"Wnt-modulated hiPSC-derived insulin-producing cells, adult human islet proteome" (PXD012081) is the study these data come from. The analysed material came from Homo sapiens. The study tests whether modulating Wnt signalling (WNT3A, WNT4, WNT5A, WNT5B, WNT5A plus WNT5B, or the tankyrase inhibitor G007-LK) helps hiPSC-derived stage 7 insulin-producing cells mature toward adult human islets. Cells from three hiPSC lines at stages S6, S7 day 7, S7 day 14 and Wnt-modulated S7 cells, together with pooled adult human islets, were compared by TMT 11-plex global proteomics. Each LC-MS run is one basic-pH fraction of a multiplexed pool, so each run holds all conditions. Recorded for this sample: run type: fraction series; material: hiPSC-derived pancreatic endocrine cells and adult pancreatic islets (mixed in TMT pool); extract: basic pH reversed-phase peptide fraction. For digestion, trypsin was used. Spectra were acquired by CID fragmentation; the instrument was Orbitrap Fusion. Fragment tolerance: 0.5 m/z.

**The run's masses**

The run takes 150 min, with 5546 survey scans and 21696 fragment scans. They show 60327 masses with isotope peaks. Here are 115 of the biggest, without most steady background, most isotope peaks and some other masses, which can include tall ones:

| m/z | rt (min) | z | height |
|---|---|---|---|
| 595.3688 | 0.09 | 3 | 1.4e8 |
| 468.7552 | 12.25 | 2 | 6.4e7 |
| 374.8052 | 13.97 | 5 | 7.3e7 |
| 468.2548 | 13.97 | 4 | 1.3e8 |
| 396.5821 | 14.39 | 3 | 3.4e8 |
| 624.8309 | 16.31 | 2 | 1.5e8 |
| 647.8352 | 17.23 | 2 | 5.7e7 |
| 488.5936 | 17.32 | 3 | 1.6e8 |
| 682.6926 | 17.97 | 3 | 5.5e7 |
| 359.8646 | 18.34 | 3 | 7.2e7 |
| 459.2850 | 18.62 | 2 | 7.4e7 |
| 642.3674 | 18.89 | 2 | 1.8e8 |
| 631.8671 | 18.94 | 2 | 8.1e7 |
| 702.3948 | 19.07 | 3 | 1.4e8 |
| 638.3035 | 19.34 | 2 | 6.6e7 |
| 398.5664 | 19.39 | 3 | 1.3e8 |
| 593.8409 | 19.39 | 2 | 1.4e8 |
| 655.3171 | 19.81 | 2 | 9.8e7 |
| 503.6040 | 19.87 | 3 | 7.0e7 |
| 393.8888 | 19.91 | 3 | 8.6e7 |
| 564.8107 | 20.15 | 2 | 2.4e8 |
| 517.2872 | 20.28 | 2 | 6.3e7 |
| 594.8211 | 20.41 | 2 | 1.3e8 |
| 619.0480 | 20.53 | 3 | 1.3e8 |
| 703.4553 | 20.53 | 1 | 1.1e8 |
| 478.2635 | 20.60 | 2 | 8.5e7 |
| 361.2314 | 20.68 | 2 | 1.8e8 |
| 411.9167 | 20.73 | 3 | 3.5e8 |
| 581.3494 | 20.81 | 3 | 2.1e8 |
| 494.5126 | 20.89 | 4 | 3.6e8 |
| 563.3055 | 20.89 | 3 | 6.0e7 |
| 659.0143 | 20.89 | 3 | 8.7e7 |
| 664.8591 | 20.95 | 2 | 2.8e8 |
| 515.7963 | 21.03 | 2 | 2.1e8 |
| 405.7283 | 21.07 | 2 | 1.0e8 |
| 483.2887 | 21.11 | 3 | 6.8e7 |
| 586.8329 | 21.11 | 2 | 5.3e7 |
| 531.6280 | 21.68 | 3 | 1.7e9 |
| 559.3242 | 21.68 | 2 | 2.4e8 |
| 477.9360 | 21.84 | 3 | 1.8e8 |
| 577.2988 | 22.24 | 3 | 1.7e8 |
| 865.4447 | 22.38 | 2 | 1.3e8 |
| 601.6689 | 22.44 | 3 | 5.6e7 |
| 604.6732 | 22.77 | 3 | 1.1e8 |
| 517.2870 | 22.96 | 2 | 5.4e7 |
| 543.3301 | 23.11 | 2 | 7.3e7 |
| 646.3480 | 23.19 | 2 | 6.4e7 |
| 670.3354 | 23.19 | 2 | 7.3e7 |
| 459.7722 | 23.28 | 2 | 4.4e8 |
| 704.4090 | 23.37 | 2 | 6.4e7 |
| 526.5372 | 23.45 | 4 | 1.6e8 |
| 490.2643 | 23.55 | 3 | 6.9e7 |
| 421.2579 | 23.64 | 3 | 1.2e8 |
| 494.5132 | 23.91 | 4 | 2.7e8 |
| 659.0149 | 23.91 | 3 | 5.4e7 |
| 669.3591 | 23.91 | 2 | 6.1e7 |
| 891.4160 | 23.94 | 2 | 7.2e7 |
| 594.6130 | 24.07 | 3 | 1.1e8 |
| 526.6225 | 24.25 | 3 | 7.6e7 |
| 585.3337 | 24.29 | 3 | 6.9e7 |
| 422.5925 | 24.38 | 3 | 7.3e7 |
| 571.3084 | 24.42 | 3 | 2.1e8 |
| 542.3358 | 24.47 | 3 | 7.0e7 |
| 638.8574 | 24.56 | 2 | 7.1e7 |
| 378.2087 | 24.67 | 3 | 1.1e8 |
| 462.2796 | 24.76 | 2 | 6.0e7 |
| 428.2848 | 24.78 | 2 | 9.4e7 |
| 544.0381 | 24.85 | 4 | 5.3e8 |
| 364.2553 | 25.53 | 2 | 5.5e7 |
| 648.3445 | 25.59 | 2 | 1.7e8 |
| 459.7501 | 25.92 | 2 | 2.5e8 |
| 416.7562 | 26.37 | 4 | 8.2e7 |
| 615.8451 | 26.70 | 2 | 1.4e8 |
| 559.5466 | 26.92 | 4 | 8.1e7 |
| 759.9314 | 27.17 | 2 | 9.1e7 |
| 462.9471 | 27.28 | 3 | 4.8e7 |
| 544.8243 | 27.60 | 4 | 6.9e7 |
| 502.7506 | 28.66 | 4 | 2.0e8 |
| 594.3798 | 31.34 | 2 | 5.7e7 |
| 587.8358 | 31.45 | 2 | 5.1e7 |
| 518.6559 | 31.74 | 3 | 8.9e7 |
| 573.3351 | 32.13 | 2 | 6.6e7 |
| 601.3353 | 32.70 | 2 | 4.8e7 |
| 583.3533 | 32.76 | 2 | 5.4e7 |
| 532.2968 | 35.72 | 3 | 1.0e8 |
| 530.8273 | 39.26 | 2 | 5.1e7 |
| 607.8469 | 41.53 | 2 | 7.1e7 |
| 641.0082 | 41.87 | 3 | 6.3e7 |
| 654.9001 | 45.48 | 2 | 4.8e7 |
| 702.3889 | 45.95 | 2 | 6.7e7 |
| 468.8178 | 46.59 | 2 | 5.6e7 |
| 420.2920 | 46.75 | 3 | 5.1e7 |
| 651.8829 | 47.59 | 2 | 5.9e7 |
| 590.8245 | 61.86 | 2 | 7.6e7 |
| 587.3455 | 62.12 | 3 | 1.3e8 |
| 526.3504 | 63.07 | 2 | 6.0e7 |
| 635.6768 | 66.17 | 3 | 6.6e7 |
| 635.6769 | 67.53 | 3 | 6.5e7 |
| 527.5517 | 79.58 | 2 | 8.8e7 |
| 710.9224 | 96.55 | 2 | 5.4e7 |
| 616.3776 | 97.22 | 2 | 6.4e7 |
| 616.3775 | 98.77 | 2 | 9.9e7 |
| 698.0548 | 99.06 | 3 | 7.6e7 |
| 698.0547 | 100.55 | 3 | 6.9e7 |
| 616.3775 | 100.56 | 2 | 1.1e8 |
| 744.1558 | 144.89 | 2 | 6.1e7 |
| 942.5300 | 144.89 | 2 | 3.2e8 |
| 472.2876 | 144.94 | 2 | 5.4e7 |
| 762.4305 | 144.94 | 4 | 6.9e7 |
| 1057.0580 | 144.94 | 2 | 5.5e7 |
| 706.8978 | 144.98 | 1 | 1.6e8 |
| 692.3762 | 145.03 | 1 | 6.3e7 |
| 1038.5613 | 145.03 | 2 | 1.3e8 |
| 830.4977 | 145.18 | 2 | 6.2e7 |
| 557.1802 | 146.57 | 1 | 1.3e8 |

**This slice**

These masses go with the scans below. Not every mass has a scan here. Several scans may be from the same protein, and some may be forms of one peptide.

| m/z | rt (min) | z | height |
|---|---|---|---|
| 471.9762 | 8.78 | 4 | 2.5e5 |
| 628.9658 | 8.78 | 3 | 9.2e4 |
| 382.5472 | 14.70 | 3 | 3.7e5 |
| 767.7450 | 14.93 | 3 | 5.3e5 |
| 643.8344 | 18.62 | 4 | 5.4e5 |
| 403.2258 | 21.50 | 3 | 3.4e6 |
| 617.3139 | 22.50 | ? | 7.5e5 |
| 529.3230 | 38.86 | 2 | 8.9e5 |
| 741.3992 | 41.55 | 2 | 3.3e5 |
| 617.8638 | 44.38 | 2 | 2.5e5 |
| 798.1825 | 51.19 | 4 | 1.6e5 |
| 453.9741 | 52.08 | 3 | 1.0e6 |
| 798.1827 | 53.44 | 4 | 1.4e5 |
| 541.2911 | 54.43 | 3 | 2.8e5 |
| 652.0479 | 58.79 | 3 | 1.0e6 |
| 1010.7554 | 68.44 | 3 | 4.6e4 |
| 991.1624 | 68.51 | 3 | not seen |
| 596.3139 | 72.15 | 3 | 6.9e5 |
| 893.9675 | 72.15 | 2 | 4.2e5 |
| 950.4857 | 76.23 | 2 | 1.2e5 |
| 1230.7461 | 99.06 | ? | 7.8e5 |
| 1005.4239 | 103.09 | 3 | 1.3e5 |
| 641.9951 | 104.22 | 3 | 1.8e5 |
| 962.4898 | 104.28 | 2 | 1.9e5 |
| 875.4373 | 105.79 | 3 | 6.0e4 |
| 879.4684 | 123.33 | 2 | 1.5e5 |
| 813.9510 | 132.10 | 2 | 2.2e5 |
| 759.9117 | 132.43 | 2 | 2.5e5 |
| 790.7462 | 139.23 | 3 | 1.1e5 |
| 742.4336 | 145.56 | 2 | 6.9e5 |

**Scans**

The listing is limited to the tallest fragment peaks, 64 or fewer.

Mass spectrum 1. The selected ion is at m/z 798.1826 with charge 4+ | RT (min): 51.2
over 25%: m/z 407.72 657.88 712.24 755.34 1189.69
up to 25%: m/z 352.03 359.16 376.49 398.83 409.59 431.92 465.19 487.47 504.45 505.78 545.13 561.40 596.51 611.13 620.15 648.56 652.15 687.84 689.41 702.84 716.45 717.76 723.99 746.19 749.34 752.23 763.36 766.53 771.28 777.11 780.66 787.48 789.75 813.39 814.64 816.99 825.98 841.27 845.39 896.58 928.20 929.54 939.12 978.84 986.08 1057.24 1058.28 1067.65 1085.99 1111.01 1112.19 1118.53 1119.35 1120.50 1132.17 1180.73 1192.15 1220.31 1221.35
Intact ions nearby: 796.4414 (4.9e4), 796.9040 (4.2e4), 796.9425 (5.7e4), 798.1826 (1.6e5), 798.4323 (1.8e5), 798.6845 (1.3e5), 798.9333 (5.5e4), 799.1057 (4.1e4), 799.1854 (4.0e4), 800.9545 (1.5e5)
Labelled peaks:
376.49  y1
504.45  y2
716.45  y4
813.39  y5
407.72  y5^2
611.13  y8^2
702.84  y10^2
620.15  b12^3
1058.28  b14-H2O^2
Candidate: [+229.1629]-K[+229.1629]N[+0.9840]DK[+229.1629]EAAGEGPALYEDPPDQK[+229.1629] [tentative]; [+229.1629]-K[+229.1629]NDK[+229.1629]EAAGEGPALYEDPPDQ[+0.9840]K[+229.1629] [doubtful]
Too few site-determining ions to place the modification firmly.

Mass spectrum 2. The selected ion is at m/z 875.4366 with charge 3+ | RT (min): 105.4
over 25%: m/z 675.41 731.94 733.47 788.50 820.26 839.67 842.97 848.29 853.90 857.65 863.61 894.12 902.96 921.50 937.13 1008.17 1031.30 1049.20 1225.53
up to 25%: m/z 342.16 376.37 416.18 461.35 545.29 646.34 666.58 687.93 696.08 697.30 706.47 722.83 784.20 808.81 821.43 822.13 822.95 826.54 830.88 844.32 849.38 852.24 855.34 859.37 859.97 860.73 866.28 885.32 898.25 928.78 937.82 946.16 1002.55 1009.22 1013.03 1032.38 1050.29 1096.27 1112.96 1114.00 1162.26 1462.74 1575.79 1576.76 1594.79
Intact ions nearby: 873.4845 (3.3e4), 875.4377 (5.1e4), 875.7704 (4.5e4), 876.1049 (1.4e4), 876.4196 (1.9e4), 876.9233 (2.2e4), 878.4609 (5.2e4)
Labelled peaks:
416.18  y3
545.29  y4
646.34  y5
733.47  y6
820.26  y7
921.50  y8
461.35  y8^2
1049.20  y9
696.08  y12^2
808.81  y14^2
706.47  b4
1008.17  b7
675.41  b10^2
1462.74  b11
731.94  b11^2
1575.79  b12
788.50  b12^2
852.24  b13^2
902.96  b14^2
1225.53  b20^2
722.83  b11-H2O^2
866.28  y15^2 or a6
894.12  b14-H2O^2 or b6
821.43  y7 M+1
1009.22  b7 M+1
1050.29  y9 M+1
1576.76  b12 M+1
Candidate: [+229.1629]-M[+15.9949]LSETSNPEDLIQTSSTEQLR [confident]

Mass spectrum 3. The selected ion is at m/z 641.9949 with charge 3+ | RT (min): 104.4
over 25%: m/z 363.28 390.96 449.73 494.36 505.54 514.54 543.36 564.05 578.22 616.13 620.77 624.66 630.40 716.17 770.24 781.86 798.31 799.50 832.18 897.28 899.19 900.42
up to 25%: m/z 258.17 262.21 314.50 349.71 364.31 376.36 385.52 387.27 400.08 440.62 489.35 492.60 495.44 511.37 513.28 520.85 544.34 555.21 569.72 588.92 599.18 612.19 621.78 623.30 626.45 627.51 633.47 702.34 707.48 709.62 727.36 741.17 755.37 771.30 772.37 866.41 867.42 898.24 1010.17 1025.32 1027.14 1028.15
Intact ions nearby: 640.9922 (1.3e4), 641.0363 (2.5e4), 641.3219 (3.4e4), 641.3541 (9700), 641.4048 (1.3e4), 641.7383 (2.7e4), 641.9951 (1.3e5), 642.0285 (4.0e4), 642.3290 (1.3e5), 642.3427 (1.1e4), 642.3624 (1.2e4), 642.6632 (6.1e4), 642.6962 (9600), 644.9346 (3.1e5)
Labelled peaks:
262.21  y2
363.28  y3
494.36  y4
770.24  y6
385.52  y6^2
899.19  y7
514.54  y8^2
564.05  y9^2
599.18  y10^2
543.36  b3
727.36  b5
798.31  b6
897.28  b7
1025.32  b8
513.28  b8^2
578.22  b9^2
716.17  b11^2
781.86  b12^2
832.18  b13^2
866.41  b14-H2O^2
364.31  y3 M+1
495.44  y4 M+1
544.34  b3 M+1
771.30  y6 M+1
799.50  b6 M+1
898.24  b7 M+1
Candidate: [+229.1629]-ALEPSAVQEEFMTSR [confident]

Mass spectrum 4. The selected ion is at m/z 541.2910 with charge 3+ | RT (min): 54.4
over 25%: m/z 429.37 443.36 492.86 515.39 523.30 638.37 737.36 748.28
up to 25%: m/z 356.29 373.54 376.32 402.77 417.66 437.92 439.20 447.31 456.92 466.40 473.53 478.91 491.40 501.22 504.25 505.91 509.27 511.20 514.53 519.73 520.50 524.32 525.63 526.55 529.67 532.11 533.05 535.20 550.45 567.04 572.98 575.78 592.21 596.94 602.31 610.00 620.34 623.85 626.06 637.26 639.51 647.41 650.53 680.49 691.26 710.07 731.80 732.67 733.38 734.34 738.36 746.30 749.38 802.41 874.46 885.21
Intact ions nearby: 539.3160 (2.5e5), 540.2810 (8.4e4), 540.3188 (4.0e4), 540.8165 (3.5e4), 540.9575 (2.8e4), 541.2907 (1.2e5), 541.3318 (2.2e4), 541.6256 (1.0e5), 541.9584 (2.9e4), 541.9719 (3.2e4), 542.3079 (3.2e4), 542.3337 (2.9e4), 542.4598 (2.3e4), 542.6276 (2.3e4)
Labelled peaks:
376.32  y1
523.30  y2
638.37  y3
737.36  y4
874.46  y5
437.92  y5^2
466.40  y6^2
592.21  b3
691.26  b4
748.28  b5
443.36  b6^2
492.86  b7^2
550.45  b8^2
623.85  b9^2
620.34  y3-H2O
535.20  precursor-H2O^3
524.32  y2 M+1
639.51  y3 M+1
738.36  y4 M+1
749.38  b5 M+1
Candidate: [+229.1629]-AC[+57.0215]MVGHVDFK[+229.1629] [confident]

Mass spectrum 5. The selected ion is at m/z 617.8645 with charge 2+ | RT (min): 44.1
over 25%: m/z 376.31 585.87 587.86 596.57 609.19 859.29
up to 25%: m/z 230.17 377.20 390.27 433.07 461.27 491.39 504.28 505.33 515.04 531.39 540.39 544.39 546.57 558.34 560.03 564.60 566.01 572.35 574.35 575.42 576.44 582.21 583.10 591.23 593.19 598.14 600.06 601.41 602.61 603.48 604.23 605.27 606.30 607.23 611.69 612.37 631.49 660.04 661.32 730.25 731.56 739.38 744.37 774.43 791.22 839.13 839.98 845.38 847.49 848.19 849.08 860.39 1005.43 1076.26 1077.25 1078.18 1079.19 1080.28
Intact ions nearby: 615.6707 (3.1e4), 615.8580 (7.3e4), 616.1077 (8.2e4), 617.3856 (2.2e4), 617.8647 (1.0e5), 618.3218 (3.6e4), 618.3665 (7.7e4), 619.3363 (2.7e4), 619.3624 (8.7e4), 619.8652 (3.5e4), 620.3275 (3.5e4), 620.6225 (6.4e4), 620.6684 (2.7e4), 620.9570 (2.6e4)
Labelled peaks:
376.31  y1
491.39  y2
604.23  y3
661.32  y4
774.43  y5
845.38  y6
390.27  b1
461.27  b2
574.35  b3
744.37  b5
859.29  b6
433.07  a2
609.19  precursor-H2O^2
377.20  y1 M+1
860.39  b6 M+1
Candidate: [+229.1629]-C[+57.0215]ALGLDK[+229.1629] [confident]

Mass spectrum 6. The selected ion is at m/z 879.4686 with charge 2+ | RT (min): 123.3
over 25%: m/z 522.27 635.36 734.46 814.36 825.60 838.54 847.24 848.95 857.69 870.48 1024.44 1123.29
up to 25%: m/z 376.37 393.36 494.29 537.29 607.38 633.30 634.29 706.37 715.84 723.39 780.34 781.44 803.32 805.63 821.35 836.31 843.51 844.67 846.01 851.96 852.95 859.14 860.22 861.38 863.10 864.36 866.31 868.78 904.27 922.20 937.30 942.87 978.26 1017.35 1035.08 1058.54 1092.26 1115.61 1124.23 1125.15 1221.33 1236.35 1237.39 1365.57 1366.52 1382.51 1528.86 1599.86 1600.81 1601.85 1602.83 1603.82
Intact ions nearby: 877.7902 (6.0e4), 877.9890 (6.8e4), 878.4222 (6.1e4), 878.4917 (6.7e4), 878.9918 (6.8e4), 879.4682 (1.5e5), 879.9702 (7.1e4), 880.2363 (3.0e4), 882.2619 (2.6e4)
Labelled peaks:
537.29  y5
723.39  y7
836.31  y8
937.30  y9
1024.44  y10
1123.29  y11
1236.35  y12
1365.57  y13
393.36  b1
522.27  b2
635.36  b3
734.46  b4
821.35  b5
922.20  b6
1221.33  b9
803.32  b5-H2O
904.27  b6-H2O
1017.35  b7-H2O
494.29  a2
607.38  a3
870.48  precursor-H2O^2
1124.23  y11 M+1
1237.39  y12 M+1
1366.52  y13 M+1
Candidate: [+229.1629]-YEIVSTLGEGTFGR [confident]

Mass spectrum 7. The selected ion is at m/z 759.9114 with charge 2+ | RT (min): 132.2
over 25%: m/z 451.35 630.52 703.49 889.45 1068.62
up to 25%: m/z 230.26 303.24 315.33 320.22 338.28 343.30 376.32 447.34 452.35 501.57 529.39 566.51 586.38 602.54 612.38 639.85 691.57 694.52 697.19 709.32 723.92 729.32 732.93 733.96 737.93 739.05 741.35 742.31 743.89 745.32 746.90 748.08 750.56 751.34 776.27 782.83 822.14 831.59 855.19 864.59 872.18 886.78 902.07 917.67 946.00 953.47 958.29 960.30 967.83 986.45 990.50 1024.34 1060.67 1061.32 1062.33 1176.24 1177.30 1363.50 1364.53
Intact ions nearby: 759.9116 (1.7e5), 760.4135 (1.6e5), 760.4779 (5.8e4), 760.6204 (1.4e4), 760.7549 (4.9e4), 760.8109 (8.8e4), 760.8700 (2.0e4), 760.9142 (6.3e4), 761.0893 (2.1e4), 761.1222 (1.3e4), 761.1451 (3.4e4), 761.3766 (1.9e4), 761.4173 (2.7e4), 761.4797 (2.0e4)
Labelled peaks:
451.35  y3
889.45  y7
990.50  y8
343.30  b1
529.39  b2
630.52  b3
953.47  b6
1068.62  b7
694.52  b9^2
612.38  b3-H2O
315.33  a1
602.54  a3
452.35  y3 M+1
Candidate: [+229.1629]-LWTPPEDYRL [confident]

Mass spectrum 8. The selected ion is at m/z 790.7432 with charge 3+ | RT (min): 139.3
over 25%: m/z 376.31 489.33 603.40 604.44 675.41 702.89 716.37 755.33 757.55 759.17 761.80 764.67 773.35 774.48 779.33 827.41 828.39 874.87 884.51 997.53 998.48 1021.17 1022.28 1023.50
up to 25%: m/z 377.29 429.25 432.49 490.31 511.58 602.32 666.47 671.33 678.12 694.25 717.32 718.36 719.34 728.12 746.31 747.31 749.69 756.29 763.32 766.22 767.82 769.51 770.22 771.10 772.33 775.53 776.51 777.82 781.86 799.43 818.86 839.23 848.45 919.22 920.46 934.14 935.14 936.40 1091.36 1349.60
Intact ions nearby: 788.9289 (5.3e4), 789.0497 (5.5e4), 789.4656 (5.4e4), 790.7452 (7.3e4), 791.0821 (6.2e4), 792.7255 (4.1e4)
Labelled peaks:
376.31  y1
489.33  y2
603.40  y3
716.37  y4
773.35  y5
718.36  y11^2
827.41  y13^2
602.32  b4
1022.28  b8
799.43  b13^2
884.51  b15^2
377.29  y1 M+1
604.44  y3 M+1
Candidate: [+229.1629]-GPAFN[+0.9840]M[+15.9949]ASPESDFGINLK[+229.1629] [tentative]; [+229.1629]-GPAFNM[+15.9949]ASPESDFGIN[+0.9840]LK[+229.1629] [doubtful]; [+229.1629]-GPAFNM[+15.9949]ASPESDFGINLK[+229.1629] as its M+1 isotope [doubtful]

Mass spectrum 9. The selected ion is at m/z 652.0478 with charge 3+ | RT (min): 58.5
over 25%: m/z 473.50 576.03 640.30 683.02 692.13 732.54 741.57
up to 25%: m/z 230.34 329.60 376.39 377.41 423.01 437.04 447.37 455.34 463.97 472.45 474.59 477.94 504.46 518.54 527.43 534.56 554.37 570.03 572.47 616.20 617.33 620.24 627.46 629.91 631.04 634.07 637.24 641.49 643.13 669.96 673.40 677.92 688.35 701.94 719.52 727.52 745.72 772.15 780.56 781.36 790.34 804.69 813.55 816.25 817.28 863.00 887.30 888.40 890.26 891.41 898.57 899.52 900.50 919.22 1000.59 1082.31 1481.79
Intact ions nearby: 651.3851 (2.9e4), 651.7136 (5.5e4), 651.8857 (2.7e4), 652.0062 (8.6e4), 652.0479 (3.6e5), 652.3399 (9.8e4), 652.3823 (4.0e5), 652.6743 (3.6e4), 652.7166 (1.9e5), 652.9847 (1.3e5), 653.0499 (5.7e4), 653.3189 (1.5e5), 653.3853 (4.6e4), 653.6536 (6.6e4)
Labelled peaks:
376.39  y1
473.50  y2
572.47  y3
673.40  y4
804.69  y5
813.55  y10^2
329.60  b1
437.04  b4^2
518.54  b5^2
576.03  b6^2
692.13  b8^2
1481.79  b9
741.57  b9^2
790.34  b10^2
455.34  y2-H2O
683.02  b8-H2O^2
732.54  b9-H2O^2
377.41  y1 M+1
474.59  y2 M+1
Candidate: [+229.1629]-VK[+229.1629]GEYDMTVPK[+229.1629] [confident]

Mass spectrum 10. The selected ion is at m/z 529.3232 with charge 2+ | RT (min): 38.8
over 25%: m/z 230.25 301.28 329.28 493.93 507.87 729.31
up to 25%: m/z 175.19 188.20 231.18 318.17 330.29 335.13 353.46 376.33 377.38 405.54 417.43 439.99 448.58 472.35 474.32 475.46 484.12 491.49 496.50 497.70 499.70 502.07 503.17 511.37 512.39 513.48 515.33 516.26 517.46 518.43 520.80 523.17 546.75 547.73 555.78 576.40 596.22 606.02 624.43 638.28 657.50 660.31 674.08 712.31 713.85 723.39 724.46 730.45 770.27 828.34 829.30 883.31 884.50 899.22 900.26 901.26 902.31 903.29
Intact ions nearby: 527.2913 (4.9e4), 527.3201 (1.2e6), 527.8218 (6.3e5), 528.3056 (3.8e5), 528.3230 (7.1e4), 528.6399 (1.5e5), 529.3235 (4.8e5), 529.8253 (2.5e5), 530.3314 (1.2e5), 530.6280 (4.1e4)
Labelled peaks:
175.19  y1
335.13  y2
729.31  y6
329.28  b1
624.43  b4
723.39  b5
318.17  y2-NH3
712.31  y6-NH3
301.28  a1
724.46  b5 M+1
730.45  y6 M+1
Candidate: [+229.1629]-VPVVVC[+57.0215]R [leaning]

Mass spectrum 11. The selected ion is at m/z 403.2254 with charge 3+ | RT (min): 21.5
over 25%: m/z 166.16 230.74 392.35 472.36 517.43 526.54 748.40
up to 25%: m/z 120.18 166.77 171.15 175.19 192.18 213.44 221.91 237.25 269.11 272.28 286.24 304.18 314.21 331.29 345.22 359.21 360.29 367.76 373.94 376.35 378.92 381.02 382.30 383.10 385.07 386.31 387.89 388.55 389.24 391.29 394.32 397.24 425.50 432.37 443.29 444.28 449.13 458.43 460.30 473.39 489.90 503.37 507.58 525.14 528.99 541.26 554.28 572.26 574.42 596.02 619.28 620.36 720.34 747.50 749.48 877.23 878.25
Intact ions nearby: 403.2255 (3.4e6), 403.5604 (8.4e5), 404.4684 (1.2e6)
Labelled peaks:
175.19  y1
166.16  y2^2
460.30  y3
230.74  y3^2
425.50  y6^2
359.21  b1
472.36  b2
619.28  b3
748.40  b4
877.23  b5
517.43  b6^2
314.21  y2-NH3
443.29  y3-NH3
397.24  precursor-H2O^3
120.18  Imm-F
360.29  b1 M+1
473.39  b2 M+1
620.36  b3 M+1
749.48  b4 M+1
878.25  b5 M+1
Candidate: [+229.1629]-ELFEERR [fairly confident]

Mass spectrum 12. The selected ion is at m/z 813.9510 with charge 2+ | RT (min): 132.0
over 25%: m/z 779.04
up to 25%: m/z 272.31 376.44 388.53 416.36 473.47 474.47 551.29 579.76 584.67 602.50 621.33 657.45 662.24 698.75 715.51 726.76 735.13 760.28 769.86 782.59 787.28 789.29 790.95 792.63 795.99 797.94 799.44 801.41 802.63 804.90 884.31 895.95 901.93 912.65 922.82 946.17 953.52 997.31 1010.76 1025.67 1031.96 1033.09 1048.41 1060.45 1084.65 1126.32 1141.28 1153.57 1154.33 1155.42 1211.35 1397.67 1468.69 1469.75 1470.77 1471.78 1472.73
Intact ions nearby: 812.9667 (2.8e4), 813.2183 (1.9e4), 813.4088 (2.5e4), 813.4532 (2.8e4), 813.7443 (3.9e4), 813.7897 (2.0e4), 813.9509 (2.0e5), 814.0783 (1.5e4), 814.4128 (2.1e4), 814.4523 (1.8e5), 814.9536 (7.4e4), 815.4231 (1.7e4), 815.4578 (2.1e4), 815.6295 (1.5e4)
Labelled peaks:
376.44  y1
473.47  y2
602.50  y3
715.51  y4
416.36  b2
726.76  b4
912.65  b5
1025.67  b6
584.67  y3-H2O
474.47  y2 M+1
Candidate: [+229.1629]-GEYFWLEPK[+229.1629] [confident]

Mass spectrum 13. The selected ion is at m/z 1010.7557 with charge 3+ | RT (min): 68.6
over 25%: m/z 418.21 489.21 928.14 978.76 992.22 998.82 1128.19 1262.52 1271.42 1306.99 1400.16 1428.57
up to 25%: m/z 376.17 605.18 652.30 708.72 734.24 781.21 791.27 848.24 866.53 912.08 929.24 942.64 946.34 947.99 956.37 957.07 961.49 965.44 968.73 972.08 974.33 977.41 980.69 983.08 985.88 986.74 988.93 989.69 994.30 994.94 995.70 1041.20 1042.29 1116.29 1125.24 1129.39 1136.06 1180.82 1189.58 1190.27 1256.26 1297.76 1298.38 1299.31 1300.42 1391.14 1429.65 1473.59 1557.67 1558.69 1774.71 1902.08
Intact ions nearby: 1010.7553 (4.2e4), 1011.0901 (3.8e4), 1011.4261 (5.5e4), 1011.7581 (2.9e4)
Labelled peaks:
418.21  y3
489.21  y4
652.30  y5
781.21  y6
928.14  y7
1041.20  y8
1128.19  y9
1256.26  y10
708.72  y11^2
1473.59  y12
866.53  y14^2
947.99  y15^2
605.18  b3
734.24  b4
791.27  b5
848.24  b6
992.22  b8
1299.31  b11
1557.67  b13
1774.71  b15
1125.24  b19^2
1190.27  b20^2
1271.42  b21^2
1306.99  b22^2
1400.16  b23^2
974.33  b8-H2O
942.64  b16-H2O^2
1116.29  b19-H2O^2
1180.82  b20-H2O^2
1262.52  b21-H2O^2
1391.14  b23-H2O^2
1428.57  b12 or b24^2
929.24  y7 M+1
1042.29  y8 M+1
1300.42  b11 M+1
1558.69  b13 M+1
Candidate: [+229.1629]-C[+57.0215]SQEGGGSGSYEEGC[+57.0215]QSLM[+15.9949]EYAWGR [confident]

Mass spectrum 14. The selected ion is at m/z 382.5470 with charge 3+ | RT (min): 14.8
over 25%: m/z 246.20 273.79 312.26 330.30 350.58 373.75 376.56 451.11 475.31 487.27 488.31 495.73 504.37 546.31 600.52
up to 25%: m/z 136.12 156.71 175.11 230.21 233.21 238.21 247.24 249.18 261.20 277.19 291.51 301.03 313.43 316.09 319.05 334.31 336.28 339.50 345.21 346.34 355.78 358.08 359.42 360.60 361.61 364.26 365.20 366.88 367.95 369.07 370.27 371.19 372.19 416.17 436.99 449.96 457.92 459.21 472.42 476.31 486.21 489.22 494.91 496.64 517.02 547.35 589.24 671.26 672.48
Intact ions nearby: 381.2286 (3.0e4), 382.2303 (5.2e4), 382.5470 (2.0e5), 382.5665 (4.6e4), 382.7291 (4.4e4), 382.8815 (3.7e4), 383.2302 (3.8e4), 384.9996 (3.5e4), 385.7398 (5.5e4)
Labelled peaks:
175.11  y1
312.26  y2
156.71  y2^2
475.31  y3
238.21  y3^2
546.31  y4
273.79  y4^2
330.30  y5^2
345.21  b1
416.17  b2
487.27  b3
600.52  b4
336.28  b5^2
486.21  b7^2
376.56  precursor-H2O^3
136.12  Imm-Y
476.31  y3 M+1
547.35  y4 M+1
Candidate: [+229.1629]-DAALAYHR [confident]

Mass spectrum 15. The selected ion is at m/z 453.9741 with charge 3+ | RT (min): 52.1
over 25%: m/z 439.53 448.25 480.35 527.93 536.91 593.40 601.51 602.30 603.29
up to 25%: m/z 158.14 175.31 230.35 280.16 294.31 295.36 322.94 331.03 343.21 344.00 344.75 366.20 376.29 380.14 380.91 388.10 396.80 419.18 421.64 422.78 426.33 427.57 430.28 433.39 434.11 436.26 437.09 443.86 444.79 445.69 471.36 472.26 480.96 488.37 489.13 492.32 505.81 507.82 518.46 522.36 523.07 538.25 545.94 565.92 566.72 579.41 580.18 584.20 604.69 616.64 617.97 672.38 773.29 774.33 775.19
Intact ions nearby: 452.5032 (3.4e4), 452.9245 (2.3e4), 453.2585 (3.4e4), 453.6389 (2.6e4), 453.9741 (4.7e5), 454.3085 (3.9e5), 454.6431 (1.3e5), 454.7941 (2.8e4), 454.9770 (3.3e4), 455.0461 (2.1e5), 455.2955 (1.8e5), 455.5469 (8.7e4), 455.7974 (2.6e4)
Labelled peaks:
175.31  y1
488.37  y4
601.51  y5
672.38  y6
294.31  b1^2
344.75  b2^2
380.14  b3^2
437.09  b4^2
480.35  b5^2
536.91  b6^2
593.40  b7^2
527.93  b6-H2O^2
471.36  b5-H2O^2 or y4-NH3
448.25  precursor-H2O^3
Candidate: [+229.1629]-K[+229.1629]TAISLLR [confident]

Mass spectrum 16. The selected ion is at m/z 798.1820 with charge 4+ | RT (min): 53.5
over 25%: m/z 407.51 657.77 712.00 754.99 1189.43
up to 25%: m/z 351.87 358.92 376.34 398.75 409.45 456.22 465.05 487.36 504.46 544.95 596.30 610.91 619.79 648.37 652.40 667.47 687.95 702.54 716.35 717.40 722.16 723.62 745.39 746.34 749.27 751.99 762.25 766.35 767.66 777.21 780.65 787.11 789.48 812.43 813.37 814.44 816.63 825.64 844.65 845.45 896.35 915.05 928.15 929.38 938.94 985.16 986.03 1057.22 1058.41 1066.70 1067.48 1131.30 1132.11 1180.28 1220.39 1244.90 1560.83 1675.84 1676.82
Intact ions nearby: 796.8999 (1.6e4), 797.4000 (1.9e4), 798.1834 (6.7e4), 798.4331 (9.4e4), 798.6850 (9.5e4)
Labelled peaks:
376.34  y1
504.46  y2
716.35  y4
358.92  y4^2
813.37  y5
407.51  y5^2
465.05  y6^2
610.91  y8^2
844.65  y13^2
1244.90  y19^2
702.54  b2
351.87  b2^2
409.45  b3^2
652.40  b5^2
723.62  b7^2
816.63  b9^2
929.38  b12^2
619.79  b12^3
986.03  b13^2
657.77  b13^3
712.00  b14^3
1132.11  b15^2
754.99  b15^3
1189.43  b16^2
825.64  b17^3
1180.28  b16-H2O^2
787.11  b16-H2O^3
789.48  a3
717.40  y4 M+1
814.44  y5 M+1
Candidate: [+229.1629]-K[+229.1629]N[+0.9840]DK[+229.1629]EAAGEGPALYEDPPDQK[+229.1629] [confident]

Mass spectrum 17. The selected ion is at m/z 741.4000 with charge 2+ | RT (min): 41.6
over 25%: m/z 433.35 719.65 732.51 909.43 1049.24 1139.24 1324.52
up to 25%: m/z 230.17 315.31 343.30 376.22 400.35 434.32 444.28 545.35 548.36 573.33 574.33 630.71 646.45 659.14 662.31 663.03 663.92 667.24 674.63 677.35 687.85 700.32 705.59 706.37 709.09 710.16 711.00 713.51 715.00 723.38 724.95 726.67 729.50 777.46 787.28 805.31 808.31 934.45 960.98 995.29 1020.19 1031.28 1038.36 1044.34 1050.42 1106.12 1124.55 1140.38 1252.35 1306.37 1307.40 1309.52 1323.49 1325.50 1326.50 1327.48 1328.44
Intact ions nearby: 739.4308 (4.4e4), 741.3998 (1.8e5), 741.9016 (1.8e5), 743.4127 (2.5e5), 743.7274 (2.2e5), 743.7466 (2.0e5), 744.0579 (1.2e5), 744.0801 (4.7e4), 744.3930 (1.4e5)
Labelled peaks:
376.22  y1
433.35  y2
548.36  y3
677.35  y4
808.31  y5
909.43  y6
1038.36  y7
1139.24  y8
343.30  b1
444.28  b2
573.33  b3
805.31  b5
934.45  b6
1049.24  b7
787.28  b5-H2O
315.31  a1
545.35  a3
646.45  a4
777.46  a5
732.51  precursor-H2O^2
434.32  y2 M+1
574.33  b3 M+1
1050.42  b7 M+1
1140.38  y8 M+1
Candidate: [+229.1629]-LTETMEDGK[+229.1629] [confident]

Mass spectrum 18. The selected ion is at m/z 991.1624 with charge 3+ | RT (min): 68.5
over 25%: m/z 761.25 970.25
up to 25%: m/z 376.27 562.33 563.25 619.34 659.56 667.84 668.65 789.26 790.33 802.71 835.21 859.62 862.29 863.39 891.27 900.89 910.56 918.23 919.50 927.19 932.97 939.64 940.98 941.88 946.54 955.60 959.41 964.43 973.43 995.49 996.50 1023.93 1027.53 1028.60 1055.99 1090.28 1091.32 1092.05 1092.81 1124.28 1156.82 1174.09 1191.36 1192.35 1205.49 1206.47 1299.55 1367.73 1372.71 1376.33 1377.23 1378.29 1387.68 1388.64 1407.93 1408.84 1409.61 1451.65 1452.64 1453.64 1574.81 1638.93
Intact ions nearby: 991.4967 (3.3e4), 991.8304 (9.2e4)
Labelled peaks:
562.33  y2
918.23  y5
1090.28  y7
862.29  b5
667.84  b7^2
761.25  b9^2
970.25  b13^2
1027.53  b14^2
1388.64  b8-NH3
563.25  y2 M+1
863.39  b5 M+1
1091.32  y7 M+1
Candidate: [+229.1629]-C[+57.0215]QTQDK[+229.1629]DADM[+15.9949]LTGDEQVWK[+229.1629] [confident]

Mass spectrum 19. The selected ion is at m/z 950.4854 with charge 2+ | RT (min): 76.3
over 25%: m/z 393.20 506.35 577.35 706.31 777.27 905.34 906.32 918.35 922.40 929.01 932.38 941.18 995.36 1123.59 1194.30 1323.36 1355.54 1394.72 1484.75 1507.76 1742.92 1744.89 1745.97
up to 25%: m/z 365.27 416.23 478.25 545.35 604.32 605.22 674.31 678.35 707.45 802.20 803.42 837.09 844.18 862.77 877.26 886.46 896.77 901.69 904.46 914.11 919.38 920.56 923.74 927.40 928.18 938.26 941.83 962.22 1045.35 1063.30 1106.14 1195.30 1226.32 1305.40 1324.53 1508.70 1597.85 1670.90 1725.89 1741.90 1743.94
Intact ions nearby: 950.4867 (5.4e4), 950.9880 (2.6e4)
Labelled peaks:
416.23  y3
545.35  y4
674.31  y5
837.09  y6
938.26  y7
995.36  y8
1123.59  y9
1194.30  y10
1323.36  y11
1394.72  y12
1507.76  y13
393.20  b1
506.35  b2
577.35  b3
706.31  b4
777.27  b5
905.34  b6
962.22  b7
1063.30  b8
1226.32  b9
1355.54  b10
1484.75  b11
1597.85  b12
1725.89  b13
1045.35  b8-H2O
365.27  a1
478.25  a2
678.35  a4
877.26  a6
941.18  precursor-H2O^2
707.45  b4 M+1
906.32  b6 M+1
1195.30  y10 M+1
1324.53  y11 M+1
1508.70  y13 M+1
Candidate: [+229.1629]-YLAEAQGTYEELQR [confident]

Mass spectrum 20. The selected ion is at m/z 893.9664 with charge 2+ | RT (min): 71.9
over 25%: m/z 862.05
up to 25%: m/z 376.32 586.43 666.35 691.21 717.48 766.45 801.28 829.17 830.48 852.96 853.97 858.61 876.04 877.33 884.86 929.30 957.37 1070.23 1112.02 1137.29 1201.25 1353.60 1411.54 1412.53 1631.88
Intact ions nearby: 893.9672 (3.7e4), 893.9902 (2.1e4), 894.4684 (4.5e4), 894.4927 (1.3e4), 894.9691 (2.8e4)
Labelled peaks:
376.32  y1
586.43  y3
830.48  y5
829.17  b4
957.37  b5
884.86  precursor-H2O^2
Candidate: [+229.1629]-EC[+57.0215]FYQPM[+15.9949]PLK[+229.1629] [confident]

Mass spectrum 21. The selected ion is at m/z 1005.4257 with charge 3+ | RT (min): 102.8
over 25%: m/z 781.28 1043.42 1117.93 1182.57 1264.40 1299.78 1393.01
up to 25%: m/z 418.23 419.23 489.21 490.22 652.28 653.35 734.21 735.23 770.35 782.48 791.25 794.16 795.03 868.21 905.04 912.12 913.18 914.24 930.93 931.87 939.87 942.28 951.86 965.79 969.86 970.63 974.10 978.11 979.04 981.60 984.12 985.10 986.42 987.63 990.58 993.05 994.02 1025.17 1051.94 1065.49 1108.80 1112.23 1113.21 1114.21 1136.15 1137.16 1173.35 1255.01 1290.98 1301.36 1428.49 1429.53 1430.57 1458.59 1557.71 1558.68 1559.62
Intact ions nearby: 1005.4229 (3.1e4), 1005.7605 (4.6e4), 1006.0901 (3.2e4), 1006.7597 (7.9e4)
Compared with scan 13, the neutral mass is about 15.99 Da lighter. The peaks in common include scan 13's b4, b5, b11, b13, y3, y4, y5 and y6. Moved by the same mass, divided by the ion's charge: that scan's y7 to 912.12, y15^2 to 939.87.
Labelled peaks:
418.23  y3
489.21  y4
652.28  y5
781.28  y6
912.12  y7
939.87  y15^2
734.21  b4
791.25  b5
1299.78  b11
1428.49  b12
1557.71  b13
951.86  b16^2
1051.94  b18^2
1117.93  b19^2
930.93  y15-H2O^2
770.35  b13-H2O^2
986.42  b17-H2O^2
1112.23  y9 or y20^2
419.23  y3 M+1
653.35  y5 M+1
735.23  b4 M+1
1429.53  b12 M+1
Candidate: [+229.1629]-C[+57.0215]SQEGGGSGSYEEGC[+57.0215]QSLMEYAWGR [confident]

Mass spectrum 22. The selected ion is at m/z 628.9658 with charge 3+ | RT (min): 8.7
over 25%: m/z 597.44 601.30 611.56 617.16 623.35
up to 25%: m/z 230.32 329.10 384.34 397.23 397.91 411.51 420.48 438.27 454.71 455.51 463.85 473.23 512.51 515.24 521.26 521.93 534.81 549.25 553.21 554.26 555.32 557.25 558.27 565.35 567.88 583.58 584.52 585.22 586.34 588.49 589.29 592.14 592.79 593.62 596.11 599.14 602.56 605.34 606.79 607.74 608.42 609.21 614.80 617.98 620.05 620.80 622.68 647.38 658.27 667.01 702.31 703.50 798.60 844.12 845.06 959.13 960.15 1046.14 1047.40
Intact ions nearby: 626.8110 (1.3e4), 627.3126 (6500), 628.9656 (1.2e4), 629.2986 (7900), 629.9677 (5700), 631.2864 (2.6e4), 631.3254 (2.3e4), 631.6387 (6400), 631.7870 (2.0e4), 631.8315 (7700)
Labelled peaks:
553.21  y4
844.12  y6
959.13  y7
1046.14  y8
592.14  y9^2
601.30  b3
702.31  b4
463.85  b6^2
521.26  b7^2
602.56  b8^2
667.01  b9^2
454.71  b6-H2O^2
593.62  b8-H2O^2
703.50  b4 M+1
960.15  y7 M+1
Candidate: [+229.1629]-AHYTHSDYQYSQR [confident]

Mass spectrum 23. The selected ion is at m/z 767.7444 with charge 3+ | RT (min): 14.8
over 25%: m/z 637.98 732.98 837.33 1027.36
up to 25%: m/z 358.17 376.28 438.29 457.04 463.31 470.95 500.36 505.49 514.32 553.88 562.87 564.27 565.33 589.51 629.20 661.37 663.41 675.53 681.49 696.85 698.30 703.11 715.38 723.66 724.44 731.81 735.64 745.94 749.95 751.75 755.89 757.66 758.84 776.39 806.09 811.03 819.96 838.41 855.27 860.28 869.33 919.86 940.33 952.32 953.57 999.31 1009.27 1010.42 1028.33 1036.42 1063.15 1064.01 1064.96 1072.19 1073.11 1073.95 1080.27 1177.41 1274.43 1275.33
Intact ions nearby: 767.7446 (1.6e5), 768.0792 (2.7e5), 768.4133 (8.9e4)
Labelled peaks:
564.27  y3
663.41  y4
837.33  y6
952.32  y7
1177.41  y9
1274.43  y10
637.98  y10^2
715.38  b4
940.33  b6
470.95  b6^2
1027.36  b7
514.32  b7^2
562.87  b8^2
675.53  b10^2
732.98  b11^2
776.39  b12^2
819.96  b13^2
869.33  b14^2
919.86  b15^2
698.30  b4-NH3
1010.42  b7-NH3
565.33  y3 M+1
838.41  y6 M+1
1028.33  b7 M+1
1275.33  y10 M+1
Candidate: [+229.1629]-SRQNPQSPPQDSSVTSK[+229.1629] [confident]

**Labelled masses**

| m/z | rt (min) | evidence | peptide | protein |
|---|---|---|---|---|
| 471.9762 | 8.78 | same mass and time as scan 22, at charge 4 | [+229.1629]-AHYTHSDYQYSQR | PKP2 |
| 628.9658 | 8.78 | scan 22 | [+229.1629]-AHYTHSDYQYSQR | PKP2 |
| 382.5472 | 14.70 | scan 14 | [+229.1629]-DAALAYHR | SREBF2 |
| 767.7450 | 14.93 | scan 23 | [+229.1629]-SRQNPQSPPQDSSVTSK[+229.1629] | HDAC6 |
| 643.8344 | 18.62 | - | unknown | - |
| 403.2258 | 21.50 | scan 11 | [+229.1629]-ELFEERR | PNN |
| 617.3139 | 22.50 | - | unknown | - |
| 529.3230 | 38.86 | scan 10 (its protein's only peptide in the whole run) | [+229.1629]-VPVVVC[+57.0215]R (uncertain) | TUT7 (or a close relative), if the peptide is right (rests on one peptide) |
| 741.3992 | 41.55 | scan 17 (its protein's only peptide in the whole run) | [+229.1629]-LTETMEDGK[+229.1629] | POLR3C (rests on one peptide) |
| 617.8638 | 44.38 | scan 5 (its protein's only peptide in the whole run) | [+229.1629]-C[+57.0215]ALGLDK[+229.1629] | ABHD5 (rests on one peptide) |
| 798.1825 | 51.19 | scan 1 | [+229.1629]-K[+229.1629]N[+0.9840]DK[+229.1629]EAAGEGPALYEDPPDQK[+229.1629] (site uncertain) | APEX1 |
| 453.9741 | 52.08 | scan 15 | [+229.1629]-K[+229.1629]TAISLLR | PKP2 |
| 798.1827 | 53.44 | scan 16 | [+229.1629]-K[+229.1629]N[+0.9840]DK[+229.1629]EAAGEGPALYEDPPDQK[+229.1629] | APEX1 |
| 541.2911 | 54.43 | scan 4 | [+229.1629]-AC[+57.0215]MVGHVDFK[+229.1629] | BIRC6 |
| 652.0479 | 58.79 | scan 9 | [+229.1629]-VK[+229.1629]GEYDMTVPK[+229.1629] | AHNAK |
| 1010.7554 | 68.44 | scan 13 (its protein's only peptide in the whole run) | [+229.1629]-C[+57.0215]SQEGGGSGSYEEGC[+57.0215]QSLM[+15.9949]EYAWGR | PERP (rests on one peptide) |
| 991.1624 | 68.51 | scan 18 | [+229.1629]-C[+57.0215]QTQDK[+229.1629]DADM[+15.9949]LTGDEQVWK[+229.1629] | SMYD3 |
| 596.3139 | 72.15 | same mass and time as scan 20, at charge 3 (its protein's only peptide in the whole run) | [+229.1629]-EC[+57.0215]FYQPM[+15.9949]PLK[+229.1629] | TMED5 (rests on one peptide) |
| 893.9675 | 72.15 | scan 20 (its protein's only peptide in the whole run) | [+229.1629]-EC[+57.0215]FYQPM[+15.9949]PLK[+229.1629] | TMED5 (rests on one peptide) |
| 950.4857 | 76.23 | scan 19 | [+229.1629]-YLAEAQGTYEELQR | POLG |
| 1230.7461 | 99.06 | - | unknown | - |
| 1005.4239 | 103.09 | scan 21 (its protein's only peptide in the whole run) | [+229.1629]-C[+57.0215]SQEGGGSGSYEEGC[+57.0215]QSLMEYAWGR | PERP (rests on one peptide) |
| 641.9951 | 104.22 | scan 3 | [+229.1629]-ALEPSAVQEEFMTSR | POLG |
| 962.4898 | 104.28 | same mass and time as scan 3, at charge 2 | [+229.1629]-ALEPSAVQEEFMTSR | POLG |
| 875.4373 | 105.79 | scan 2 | [+229.1629]-M[+15.9949]LSETSNPEDLIQTSSTEQLR | BIRC6 |
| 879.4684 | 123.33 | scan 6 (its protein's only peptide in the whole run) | [+229.1629]-YEIVSTLGEGTFGR | CLK2 (rests on one peptide) |
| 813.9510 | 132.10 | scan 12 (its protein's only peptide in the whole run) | [+229.1629]-GEYFWLEPK[+229.1629] | SLC7A8 (rests on one peptide) |
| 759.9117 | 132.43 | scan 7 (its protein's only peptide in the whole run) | [+229.1629]-LWTPPEDYRL | MRPL13 (rests on one peptide) |
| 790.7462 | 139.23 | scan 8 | [+229.1629]-GPAFN[+0.9840]M[+15.9949]ASPESDFGINLK[+229.1629] (modification uncertain) | AHNAK |
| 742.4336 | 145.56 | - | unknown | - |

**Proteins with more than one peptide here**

- Scans 2 and 4: 2 peptides of Dual E2 ubiquitin-conjugating enzyme/E3 ubiquitin-protein ligase BIRC6 (BIRC6, Q9NR09). These scans cover residues 1098-1107 and 2004-2024 of its 4857 residues.
- Scans 3 and 19: 2 peptides of DNA polymerase subunit gamma-1 (POLG, P54098). These scans cover residues 444-457 and 1082-1096 of its 1239 residues.
- Scans 8 and 9: 2 peptides of Neuroblast differentiation-associated protein AHNAK (AHNAK, Q09666). These scans cover residues 960-970 and 5545-5562 of its 5890 residues.
- Scans 15 and 22: 2 peptides of Plakophilin-2 (PKP2, Q99959). These scans cover residues 159-171 and 747-754 of its 881 residues.